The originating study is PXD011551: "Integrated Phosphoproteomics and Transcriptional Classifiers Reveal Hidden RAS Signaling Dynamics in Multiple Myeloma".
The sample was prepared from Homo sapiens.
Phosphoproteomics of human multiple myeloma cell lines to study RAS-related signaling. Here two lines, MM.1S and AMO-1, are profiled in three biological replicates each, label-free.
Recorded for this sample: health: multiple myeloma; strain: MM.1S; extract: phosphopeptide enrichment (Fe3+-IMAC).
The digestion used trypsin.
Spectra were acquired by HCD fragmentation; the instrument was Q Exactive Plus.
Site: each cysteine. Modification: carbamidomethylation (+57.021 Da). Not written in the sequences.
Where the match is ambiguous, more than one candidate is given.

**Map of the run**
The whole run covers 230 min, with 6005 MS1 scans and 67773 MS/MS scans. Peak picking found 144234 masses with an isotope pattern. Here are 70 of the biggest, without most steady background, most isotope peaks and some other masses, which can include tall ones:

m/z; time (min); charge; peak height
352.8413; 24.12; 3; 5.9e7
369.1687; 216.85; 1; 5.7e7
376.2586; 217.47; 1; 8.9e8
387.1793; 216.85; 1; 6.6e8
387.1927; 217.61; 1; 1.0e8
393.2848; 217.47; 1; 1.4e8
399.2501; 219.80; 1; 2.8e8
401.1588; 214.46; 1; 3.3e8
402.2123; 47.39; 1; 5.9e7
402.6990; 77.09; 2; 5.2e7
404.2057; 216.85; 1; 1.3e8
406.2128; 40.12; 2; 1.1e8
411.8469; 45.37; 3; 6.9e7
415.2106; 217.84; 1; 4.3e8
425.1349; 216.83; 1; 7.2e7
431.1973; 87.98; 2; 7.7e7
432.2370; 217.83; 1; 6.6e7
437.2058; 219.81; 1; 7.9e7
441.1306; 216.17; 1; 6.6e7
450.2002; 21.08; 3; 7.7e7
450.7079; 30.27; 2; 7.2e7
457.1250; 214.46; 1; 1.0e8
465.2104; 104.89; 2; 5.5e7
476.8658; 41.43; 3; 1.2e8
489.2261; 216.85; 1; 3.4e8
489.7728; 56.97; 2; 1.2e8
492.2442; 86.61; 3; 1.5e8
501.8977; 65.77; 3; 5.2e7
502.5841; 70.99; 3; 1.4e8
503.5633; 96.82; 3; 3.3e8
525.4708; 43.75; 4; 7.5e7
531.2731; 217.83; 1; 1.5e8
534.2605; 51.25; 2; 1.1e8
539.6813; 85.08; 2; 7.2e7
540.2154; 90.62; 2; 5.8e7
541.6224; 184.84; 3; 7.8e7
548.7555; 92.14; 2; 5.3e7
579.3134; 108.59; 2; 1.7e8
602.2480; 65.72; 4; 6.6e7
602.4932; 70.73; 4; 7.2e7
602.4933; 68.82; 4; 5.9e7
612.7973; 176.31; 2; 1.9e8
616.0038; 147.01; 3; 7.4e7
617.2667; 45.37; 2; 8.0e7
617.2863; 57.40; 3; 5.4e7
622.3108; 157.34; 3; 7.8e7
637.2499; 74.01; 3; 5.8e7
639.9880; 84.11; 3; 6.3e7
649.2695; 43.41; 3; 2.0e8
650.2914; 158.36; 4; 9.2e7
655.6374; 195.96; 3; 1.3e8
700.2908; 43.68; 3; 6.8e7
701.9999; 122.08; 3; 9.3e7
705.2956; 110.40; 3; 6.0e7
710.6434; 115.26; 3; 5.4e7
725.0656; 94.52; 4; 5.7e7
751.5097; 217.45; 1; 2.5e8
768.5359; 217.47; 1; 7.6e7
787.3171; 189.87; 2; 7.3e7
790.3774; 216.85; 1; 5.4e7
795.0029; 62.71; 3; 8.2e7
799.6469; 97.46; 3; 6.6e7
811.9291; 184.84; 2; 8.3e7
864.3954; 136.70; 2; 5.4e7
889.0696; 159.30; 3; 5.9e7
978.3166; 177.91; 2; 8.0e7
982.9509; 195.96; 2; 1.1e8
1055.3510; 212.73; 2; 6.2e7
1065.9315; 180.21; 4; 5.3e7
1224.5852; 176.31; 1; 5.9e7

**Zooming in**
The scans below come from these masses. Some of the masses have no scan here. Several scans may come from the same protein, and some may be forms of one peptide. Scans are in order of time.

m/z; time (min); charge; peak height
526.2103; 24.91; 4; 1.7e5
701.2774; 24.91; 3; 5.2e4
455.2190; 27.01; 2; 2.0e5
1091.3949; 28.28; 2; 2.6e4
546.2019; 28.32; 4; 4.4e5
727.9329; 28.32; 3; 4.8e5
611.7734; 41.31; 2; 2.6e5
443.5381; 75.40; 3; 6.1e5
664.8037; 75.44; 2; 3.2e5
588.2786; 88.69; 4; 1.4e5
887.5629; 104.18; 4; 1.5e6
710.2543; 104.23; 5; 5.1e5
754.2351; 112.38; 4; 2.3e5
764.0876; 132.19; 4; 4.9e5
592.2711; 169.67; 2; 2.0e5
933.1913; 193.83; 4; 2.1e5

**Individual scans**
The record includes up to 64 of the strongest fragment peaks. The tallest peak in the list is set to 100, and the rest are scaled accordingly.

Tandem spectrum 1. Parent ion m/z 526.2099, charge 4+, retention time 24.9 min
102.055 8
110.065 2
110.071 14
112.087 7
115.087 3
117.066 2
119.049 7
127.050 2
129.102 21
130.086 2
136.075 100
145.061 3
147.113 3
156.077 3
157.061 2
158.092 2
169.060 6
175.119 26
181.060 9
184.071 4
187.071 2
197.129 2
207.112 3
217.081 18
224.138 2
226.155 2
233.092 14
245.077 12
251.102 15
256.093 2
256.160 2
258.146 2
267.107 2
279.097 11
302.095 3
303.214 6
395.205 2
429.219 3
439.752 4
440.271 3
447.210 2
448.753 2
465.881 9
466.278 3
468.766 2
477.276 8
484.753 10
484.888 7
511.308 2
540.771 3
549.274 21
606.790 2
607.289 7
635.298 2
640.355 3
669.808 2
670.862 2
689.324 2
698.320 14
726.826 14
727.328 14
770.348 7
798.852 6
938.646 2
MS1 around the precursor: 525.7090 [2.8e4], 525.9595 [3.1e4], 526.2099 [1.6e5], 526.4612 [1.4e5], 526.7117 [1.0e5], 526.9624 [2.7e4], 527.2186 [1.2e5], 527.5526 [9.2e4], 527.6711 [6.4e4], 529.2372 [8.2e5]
Peaks accounted for: y1 +R = 175.12; y2 +K = 303.21; y3 +H = 440.27; y4 +A = 511.31; y4(2+) = 256.16; y5 +E = 640.36; y8(2+) +GRD = 484.75; y9(2+) +E = 549.27; y10(2+) +D = 606.79; y11(2+) +G = 635.30; b2 +YD = 279.10; y1-17 = 158.09; y12-98(2+) = 669.81; y13-98(2+) = 698.32; y14-98(2+) = 726.83; y15-98(2+) = 770.35; y16-98(2+) = 798.85; a2 = 251.10; int. GS-28 = 117.07; int. GS-18 = 127.05; int. GS = 145.06; int. EG-18 = 169.06; int. EG = 187.07; int. DE-28 = 217.08; int. DE = 245.08; int. DEG = 302.10; Imm-E = 102.06; Imm-H = 110.07; Imm-R-17 = 112.09; Imm-Y = 136.08; y14-98(2+) 13C = 727.33
Possible peptides:
* YDEGSGGS(ph)GDEGRDEAHKR | near certain, 99%

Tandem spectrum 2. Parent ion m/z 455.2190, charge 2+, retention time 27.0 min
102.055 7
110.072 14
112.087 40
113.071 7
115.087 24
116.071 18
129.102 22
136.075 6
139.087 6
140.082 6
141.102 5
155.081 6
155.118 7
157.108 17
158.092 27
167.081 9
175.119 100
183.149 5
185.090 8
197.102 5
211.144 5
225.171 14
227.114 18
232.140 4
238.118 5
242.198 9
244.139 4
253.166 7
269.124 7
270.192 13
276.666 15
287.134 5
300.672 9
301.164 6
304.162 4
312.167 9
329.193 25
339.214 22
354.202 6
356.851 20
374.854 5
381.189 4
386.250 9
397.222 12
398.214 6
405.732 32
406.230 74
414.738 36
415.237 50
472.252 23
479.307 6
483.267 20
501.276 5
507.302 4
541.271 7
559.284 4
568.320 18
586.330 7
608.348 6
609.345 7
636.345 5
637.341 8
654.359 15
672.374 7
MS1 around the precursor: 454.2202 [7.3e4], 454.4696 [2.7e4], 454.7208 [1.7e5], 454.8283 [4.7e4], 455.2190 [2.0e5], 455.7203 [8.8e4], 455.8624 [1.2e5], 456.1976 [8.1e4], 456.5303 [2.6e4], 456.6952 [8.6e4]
Peaks accounted for: y1 +R = 175.12; y2 +G = 232.14; y3 +P = 329.19; b2 +SR = 244.14; b3 +G = 301.16; y1-18 = 157.11; y1-17 = 158.09; y3-17 = 312.17; y4-98 = 398.21; y6-98 = 568.32; b2-17 = 227.11; b4-17 = 397.22; b5-98 = 483.27; b7-98 = 637.34; parent-98(2+) = 406.23; Imm-R-17 = 112.09
Possible peptides:
* SRGLS(ph)PGR | very likely, 90%

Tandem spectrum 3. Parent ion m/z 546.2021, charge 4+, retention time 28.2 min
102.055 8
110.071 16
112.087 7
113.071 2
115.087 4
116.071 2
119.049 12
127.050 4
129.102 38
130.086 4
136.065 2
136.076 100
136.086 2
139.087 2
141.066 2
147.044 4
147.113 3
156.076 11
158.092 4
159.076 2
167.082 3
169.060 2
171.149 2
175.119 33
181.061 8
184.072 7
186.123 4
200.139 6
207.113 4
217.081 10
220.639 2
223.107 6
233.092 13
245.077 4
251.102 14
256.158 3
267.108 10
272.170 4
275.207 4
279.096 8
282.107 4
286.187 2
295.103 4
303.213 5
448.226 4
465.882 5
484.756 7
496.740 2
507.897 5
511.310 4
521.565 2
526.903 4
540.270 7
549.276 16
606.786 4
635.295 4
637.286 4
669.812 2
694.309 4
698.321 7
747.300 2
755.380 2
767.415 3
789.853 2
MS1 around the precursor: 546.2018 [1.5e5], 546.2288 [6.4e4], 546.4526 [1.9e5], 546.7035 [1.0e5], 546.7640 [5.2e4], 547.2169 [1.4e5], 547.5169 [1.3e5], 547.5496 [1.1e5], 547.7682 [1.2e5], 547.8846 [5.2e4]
Compared with scan 1, the neutral mass is about 79.97 Da heavier. Shared peaks include that scan's y1, y2, y4, y4(2+), y8(2+), y9(2+), y10(2+) and y11(2+).
Peaks accounted for: y1 +R = 175.12; y2 +K = 303.21; y3(2+) +H = 220.64; y4 +A = 511.31; y4(2+) = 256.16; y6 +DE = 755.38; y8(2+) +GR = 484.76; y9(2+) +E = 549.28; y10(2+) +D = 606.79; y11(2+) +G = 635.30; y13(2+) +GS(ph) = 747.30; b2 +YD = 279.10; y1-17 = 158.09; y2-17 = 286.19; y9-18(2+) = 540.27; y12-98(2+) = 669.81; y13-98(2+) = 698.32; a2 = 251.10; int. DE-28 = 217.08; int. DE = 245.08; Imm-E = 102.06; Imm-H = 110.07; Imm-R-17 = 112.09; Imm-Y = 136.08
Possible peptides:
* YDEGS(ph)GGS(ph)GDEGRDEAHKR | near certain, 98%

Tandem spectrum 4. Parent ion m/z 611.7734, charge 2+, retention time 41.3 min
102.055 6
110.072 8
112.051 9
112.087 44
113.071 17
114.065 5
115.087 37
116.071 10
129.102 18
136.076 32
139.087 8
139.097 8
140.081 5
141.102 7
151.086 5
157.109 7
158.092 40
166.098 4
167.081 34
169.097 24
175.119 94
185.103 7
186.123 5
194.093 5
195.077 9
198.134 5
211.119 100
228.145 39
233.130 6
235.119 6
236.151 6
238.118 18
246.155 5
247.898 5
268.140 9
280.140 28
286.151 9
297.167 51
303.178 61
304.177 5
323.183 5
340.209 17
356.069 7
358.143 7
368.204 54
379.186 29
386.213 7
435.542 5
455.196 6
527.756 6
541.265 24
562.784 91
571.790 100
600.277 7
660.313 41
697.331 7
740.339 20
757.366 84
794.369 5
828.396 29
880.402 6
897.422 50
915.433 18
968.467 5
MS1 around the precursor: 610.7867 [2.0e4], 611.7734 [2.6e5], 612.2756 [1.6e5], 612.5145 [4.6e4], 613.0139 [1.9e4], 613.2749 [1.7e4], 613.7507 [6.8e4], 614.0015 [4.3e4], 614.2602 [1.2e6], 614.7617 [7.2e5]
Peaks accounted for: y1 +R = 175.12; y2 +A = 246.16; y3 +G = 303.18; y6 +PME = 660.31; y7 +P = 757.37; y7(2+) = 379.19; y8 +A = 828.40; b2 +AR = 228.15; y1-18 = 157.11; y1-17 = 158.09; y3-17 = 286.15; y7-17 = 740.34; y9-98 = 897.42; b2-17 = 211.12; b3-98 = 297.17; b4-98 = 368.20; b5-98(2+) = 233.13; parent-98(2+) = 562.78; int. AP-28 = 141.10; int. AP = 169.10; int. PME = 358.14; int. PPME = 455.20; Imm-E = 102.06; Imm-R-17 = 112.09
Possible peptides:
* ARS(ph)APPMEGAR | near certain, 99%

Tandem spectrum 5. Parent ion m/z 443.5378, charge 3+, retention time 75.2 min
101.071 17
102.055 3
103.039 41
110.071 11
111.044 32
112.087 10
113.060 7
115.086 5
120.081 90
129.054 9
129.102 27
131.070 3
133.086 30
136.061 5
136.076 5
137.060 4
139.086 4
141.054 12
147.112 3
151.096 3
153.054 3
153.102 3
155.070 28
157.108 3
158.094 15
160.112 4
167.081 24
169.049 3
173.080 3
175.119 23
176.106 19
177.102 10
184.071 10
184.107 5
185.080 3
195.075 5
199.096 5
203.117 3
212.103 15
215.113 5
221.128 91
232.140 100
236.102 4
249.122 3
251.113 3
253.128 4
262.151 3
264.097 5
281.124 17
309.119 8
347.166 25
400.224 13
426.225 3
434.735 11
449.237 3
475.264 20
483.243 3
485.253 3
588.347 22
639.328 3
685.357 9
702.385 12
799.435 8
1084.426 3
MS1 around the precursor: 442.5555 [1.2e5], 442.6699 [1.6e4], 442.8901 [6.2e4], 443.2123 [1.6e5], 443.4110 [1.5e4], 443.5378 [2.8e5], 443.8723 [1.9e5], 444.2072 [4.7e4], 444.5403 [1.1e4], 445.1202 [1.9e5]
Peaks accounted for: y1 +R = 175.12; y2 +G = 232.14; y3 +D = 347.17; y4 +K = 475.26; y5 +L = 588.35; y6 +N = 702.39; y7 +P = 799.44; y7(2+) = 400.22; b2 +TF = 249.12; y1-18 = 157.11; y1-17 = 158.09; y2-17 = 215.11; y6-17 = 685.36; y8-98(2+) = 434.74; a2 = 221.13; int. PN-28 = 184.11; int. PN = 212.10; Imm-R-17 = 112.09; Imm-F = 120.08
Possible peptides:
* TFNS(ph)PNLKDGR | near certain, 99%

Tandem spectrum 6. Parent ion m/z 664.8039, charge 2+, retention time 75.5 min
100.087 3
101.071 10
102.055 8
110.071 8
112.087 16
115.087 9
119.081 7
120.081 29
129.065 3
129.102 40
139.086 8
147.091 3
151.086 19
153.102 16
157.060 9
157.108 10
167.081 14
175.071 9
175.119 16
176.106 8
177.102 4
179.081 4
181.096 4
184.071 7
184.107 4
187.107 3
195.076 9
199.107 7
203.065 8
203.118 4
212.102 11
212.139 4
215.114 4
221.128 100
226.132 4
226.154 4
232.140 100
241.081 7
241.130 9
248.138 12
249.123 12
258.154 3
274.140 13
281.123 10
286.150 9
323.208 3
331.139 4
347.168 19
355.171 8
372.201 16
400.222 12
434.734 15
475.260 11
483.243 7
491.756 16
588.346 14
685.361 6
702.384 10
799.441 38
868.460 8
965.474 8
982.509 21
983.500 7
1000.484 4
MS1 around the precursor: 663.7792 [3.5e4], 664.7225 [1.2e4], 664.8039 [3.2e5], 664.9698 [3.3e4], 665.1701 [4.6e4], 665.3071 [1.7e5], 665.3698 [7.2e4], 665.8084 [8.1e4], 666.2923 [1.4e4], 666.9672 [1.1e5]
Same neutral mass as scan 5, at another charge and at about the same time. Shared peaks include scan 5's y1, y2, y3, y4, y5, y6, y7 and y7(2+).
Peaks accounted for: y1 +R = 175.12; y2 +G = 232.14; y3 +D = 347.17; y4 +K = 475.26; y5 +L = 588.35; y6 +N = 702.38; y7 +P = 799.44; y7(2+) = 400.22; b2 +TF = 249.12; y1-18 = 157.11; y2-17 = 215.11; y6-17 = 685.36; y8-98 = 868.46; y8-98(2+) = 434.73; y9-98 = 982.51; y9-98(2+) = 491.76; a2 = 221.13; int. PN-28 = 184.11; int. PN = 212.10; Imm-R-17 = 112.09; Imm-F = 120.08
Possible peptides:
* TFNS(ph)PNLKDGR | near certain, 99%

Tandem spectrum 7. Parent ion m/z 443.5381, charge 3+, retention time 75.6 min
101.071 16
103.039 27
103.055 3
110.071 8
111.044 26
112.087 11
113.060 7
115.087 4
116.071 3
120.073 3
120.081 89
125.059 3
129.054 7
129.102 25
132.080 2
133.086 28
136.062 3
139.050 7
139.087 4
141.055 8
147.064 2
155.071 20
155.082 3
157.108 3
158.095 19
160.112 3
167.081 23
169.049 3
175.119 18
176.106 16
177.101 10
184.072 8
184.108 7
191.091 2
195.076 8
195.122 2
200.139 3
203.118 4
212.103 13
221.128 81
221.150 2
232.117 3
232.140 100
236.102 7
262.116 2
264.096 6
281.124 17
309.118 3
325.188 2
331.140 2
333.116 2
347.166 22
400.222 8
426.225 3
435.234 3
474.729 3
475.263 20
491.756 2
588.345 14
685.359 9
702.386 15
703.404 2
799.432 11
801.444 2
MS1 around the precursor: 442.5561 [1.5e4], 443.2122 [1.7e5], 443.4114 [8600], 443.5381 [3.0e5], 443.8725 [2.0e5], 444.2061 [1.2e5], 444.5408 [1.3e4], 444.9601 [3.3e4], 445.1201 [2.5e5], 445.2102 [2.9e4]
Same neutral mass as scan 6, at another charge and at about the same time. The peaks in common include that scan's y1, y2, y3, y4, y5, y6, y7 and y7(2+).
Peaks accounted for: y1 +R = 175.12; y2 +G = 232.14; y3 +D = 347.17; y4 +K = 475.26; y5 +L = 588.35; y6 +N = 702.39; y7 +P = 799.43; y7(2+) = 400.22; y1-18 = 157.11; y1-17 = 158.10; y6-17 = 685.36; y9-98(2+) = 491.76; a2 = 221.13; int. PN-28 = 184.11; int. PN = 212.10; int. FN = 262.12; int. PNL = 325.19; Imm-R-17 = 112.09; Imm-F = 120.08
Possible peptides:
* TFNS(ph)PNLKDGR | very likely, 90%
* T(ph)FNSPNLKDGR | long shot, 10%

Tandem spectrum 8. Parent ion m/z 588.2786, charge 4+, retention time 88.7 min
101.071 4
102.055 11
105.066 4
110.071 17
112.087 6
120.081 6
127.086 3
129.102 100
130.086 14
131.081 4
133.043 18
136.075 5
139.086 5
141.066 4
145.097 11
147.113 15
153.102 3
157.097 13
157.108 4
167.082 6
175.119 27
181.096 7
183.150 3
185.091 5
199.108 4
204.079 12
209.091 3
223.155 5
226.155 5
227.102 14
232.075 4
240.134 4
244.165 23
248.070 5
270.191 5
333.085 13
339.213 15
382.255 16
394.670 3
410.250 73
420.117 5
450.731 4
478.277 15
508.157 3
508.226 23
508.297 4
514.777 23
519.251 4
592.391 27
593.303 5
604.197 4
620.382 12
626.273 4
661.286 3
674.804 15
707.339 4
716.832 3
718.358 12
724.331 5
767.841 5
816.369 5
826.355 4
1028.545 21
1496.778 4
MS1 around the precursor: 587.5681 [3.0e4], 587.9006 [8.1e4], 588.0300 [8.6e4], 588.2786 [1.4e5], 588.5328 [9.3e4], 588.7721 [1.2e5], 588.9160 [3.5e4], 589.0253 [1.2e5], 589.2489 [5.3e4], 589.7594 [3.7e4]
Peaks accounted for: none made
Possible peptides: no reliable match

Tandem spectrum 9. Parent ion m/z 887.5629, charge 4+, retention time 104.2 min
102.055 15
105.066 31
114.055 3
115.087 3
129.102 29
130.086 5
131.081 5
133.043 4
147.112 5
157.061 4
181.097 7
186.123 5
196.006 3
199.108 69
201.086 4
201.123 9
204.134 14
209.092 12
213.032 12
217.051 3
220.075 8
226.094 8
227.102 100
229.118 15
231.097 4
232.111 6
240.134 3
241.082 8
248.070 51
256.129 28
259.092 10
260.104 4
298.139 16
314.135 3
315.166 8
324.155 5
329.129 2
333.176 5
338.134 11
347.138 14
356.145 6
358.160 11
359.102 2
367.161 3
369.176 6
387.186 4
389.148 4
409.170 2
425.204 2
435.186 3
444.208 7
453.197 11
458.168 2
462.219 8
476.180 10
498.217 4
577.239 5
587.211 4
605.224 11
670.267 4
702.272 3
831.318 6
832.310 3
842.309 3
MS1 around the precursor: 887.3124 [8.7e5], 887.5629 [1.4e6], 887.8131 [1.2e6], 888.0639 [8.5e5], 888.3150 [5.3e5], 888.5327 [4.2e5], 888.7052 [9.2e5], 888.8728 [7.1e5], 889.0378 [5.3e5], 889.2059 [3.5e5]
Peaks accounted for: none made
Possible peptides: no reliable match

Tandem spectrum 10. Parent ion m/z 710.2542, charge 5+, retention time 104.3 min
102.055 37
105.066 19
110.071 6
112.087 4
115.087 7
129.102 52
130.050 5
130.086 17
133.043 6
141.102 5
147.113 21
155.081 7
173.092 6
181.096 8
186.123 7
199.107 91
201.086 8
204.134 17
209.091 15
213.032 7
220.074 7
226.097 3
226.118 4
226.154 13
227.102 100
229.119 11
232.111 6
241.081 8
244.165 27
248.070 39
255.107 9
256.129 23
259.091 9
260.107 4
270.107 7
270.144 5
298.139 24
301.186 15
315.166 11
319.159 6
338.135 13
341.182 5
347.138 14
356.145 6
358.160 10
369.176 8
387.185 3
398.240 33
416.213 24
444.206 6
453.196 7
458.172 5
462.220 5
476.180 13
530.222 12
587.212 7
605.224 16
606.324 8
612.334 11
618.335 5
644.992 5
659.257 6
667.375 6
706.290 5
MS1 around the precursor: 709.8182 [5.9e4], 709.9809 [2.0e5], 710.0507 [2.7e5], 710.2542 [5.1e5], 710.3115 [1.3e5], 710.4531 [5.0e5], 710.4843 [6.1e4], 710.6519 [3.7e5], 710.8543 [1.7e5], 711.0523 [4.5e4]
Peaks accounted for: none made
Possible peptides: unknown

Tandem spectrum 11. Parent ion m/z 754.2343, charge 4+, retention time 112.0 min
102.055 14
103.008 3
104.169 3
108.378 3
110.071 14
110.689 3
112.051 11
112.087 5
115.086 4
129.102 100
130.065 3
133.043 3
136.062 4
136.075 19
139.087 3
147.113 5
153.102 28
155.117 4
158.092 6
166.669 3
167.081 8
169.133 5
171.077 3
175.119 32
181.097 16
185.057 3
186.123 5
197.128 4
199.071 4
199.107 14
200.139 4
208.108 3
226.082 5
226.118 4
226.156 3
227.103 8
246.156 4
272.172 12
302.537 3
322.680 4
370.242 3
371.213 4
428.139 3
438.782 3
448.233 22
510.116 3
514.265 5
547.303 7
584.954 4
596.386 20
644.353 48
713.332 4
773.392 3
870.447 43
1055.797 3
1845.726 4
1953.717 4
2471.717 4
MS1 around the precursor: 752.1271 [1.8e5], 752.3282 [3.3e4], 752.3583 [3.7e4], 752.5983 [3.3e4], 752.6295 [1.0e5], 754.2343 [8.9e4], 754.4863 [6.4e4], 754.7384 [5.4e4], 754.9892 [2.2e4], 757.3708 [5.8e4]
Peaks accounted for: none made
Possible peptides: unidentified

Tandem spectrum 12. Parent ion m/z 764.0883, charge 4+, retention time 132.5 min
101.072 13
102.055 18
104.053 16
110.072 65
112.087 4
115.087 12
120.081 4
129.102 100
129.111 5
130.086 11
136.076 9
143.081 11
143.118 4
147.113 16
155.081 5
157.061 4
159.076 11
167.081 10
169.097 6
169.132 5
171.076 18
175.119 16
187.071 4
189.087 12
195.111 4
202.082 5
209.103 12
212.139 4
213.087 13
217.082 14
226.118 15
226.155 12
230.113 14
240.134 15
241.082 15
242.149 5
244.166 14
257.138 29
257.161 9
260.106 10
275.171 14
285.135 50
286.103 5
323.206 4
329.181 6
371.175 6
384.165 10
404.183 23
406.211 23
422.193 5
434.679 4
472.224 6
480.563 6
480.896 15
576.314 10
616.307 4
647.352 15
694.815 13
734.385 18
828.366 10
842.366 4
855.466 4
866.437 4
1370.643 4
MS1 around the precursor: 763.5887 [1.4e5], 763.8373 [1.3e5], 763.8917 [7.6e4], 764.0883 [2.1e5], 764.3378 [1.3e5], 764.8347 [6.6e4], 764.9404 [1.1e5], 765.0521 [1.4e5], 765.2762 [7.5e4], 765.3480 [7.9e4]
Peaks accounted for: y1 +K = 147.11; y2 +Q = 275.17; y3 +M = 406.21; y5 +AV = 576.31; y6 +A = 647.35; y7 +S = 734.39; b2 +HF = 285.14; b3 +H = 422.19; b7(2+) = 434.68; y1-18 = 129.10; y1-17 = 130.09; y2-18 = 257.16; b3-18 = 404.18; b12-98(2+) = 694.82; a2 = 257.14; int. SAA = 230.11; int. AAV = 242.15; int. SAAV = 329.18; Imm-Q = 101.07; Imm-M = 104.05; Imm-H = 110.07; Imm-R-17 = 112.09; Imm-F = 120.08
Possible peptides:
* HFHASQCPRPTS(ph)PVSTDSNMSAAVMQK with an M+2 precursor | likely, 70%
* HFHASQCPRPT(ph)SPVSTDSNMSAAVMQK with an M+2 precursor | long shot, 5%
* something else | long shot, 25%

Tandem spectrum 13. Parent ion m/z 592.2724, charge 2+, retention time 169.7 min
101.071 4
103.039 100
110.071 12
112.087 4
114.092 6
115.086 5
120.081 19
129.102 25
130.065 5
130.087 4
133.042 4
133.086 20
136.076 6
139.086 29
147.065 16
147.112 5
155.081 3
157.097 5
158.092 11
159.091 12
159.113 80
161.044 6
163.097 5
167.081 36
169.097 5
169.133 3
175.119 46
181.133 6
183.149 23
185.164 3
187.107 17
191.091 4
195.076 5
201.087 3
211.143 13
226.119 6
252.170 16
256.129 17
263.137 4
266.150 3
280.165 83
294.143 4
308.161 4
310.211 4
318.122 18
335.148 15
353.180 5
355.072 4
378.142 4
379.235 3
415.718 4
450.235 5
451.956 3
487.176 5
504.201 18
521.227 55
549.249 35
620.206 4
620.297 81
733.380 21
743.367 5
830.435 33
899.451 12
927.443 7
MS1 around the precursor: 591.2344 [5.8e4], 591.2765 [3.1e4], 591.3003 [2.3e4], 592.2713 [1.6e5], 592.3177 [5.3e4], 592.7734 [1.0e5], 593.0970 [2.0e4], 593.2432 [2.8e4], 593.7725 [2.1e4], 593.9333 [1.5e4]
Peaks accounted for: y1 +R = 175.12; y2 +C = 335.15; y3 +W = 521.23; y4 +V = 620.30; y5 +L = 733.38; y6 +P = 830.44; y6(2+) = 415.72; b2 +SV = 187.11; y1-17 = 158.09; y2-17 = 318.12; y3-17 = 504.20; y7-98 = 899.45; y7-98(2+) = 450.24; b2-18 = 169.10; b3-98 = 256.13; b4-98 = 353.18; a2 = 159.11; int. PL-28 = 183.15; int. PL = 211.14; int. PLV = 310.21; int. S(ph)PL = 378.14; Imm-R-17 = 112.09; Imm-C(cam) = 133.04; Imm-W = 159.09
Possible peptides:
* SVS(ph)PLVWCR | near certain, 99%

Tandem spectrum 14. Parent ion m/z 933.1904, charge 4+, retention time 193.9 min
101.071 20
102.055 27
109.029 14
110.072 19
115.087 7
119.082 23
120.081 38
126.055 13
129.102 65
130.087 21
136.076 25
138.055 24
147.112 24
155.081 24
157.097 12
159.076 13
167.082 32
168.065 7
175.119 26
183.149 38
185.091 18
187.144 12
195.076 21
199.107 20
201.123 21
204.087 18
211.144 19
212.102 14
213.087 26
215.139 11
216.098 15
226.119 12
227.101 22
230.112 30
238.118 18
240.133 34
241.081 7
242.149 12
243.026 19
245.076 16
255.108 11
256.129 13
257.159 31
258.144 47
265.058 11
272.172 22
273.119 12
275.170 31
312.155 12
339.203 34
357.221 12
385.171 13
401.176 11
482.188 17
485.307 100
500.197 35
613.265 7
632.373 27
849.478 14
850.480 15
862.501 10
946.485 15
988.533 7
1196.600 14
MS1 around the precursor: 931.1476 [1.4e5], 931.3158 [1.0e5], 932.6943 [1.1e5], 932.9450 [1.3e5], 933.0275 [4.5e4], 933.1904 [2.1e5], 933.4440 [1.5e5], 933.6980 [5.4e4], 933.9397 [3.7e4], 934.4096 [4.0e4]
Peaks accounted for: y1 +K = 147.11; y2 +Q = 275.17; y4 +PI = 485.31; y5 +F = 632.37; y8 +DIQ = 988.53; b2 +TQ = 230.11; y1-18 = 129.10; y1-17 = 130.09; y2-18 = 257.16; y2-17 = 258.14; b2-18 = 212.10; b2-17 = 213.09; b11-98 = 1196.60; int. PGT-18 = 238.12; int. GTN-18 = 255.11; int. PGT = 256.13; int. GTN = 273.12; int. PDV = 312.16; int. PIQ = 339.20; int. PGTE = 385.17; int. QGTN = 401.18; int. PGTED = 500.20; Imm-Q = 101.07; Imm-E = 102.06; Imm-F = 120.08
Possible peptides:
* TQGTNQIQKNT(ph)PS(ph)PDVTLGTNPGTEDIQFPIQK with an M+2 precursor | long shot, 35%
* something else | likely, 65%

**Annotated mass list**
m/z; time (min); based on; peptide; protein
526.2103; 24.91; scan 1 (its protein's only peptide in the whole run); YDEGSGGS(ph)GDEGRDEAHKR; RECQL5 (rests on one peptide)
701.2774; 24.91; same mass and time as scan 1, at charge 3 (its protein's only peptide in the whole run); YDEGSGGS(ph)GDEGRDEAHKR; RECQL5 (rests on one peptide)
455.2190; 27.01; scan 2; SRGLS(ph)PGR; MISP3
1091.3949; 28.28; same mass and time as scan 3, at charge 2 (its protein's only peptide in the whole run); YDEGS(ph)GGS(ph)GDEGRDEAHKR; RECQL5 (rests on one peptide)
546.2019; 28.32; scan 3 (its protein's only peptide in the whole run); YDEGS(ph)GGS(ph)GDEGRDEAHKR; RECQL5 (rests on one peptide)
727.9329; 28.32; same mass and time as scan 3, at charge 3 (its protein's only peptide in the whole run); YDEGS(ph)GGS(ph)GDEGRDEAHKR; RECQL5 (rests on one peptide)
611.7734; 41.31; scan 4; ARS(ph)APPMEGAR; PTOV1
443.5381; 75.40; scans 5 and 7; TFNS(ph)PNLKDGR; ROBO1
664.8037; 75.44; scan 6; TFNS(ph)PNLKDGR; ROBO1
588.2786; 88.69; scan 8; unassigned; -
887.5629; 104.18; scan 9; unassigned; -
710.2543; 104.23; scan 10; unassigned; -
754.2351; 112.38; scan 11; unassigned; -
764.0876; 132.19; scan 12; HFHASQCPRPTS(ph)PVSTDSNMSAAVMQK with an M+2 precursor (uncertain); ROBO1, if the peptide is right
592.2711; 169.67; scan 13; SVS(ph)PLVWCR; SLAIN2
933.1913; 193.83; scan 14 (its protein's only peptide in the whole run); TQGTNQIQKNT(ph)PS(ph)PDVTLGTNPGTEDIQFPIQK with an M+2 precursor (only a guess); SUGP2, if the peptide is right (rests on one peptide)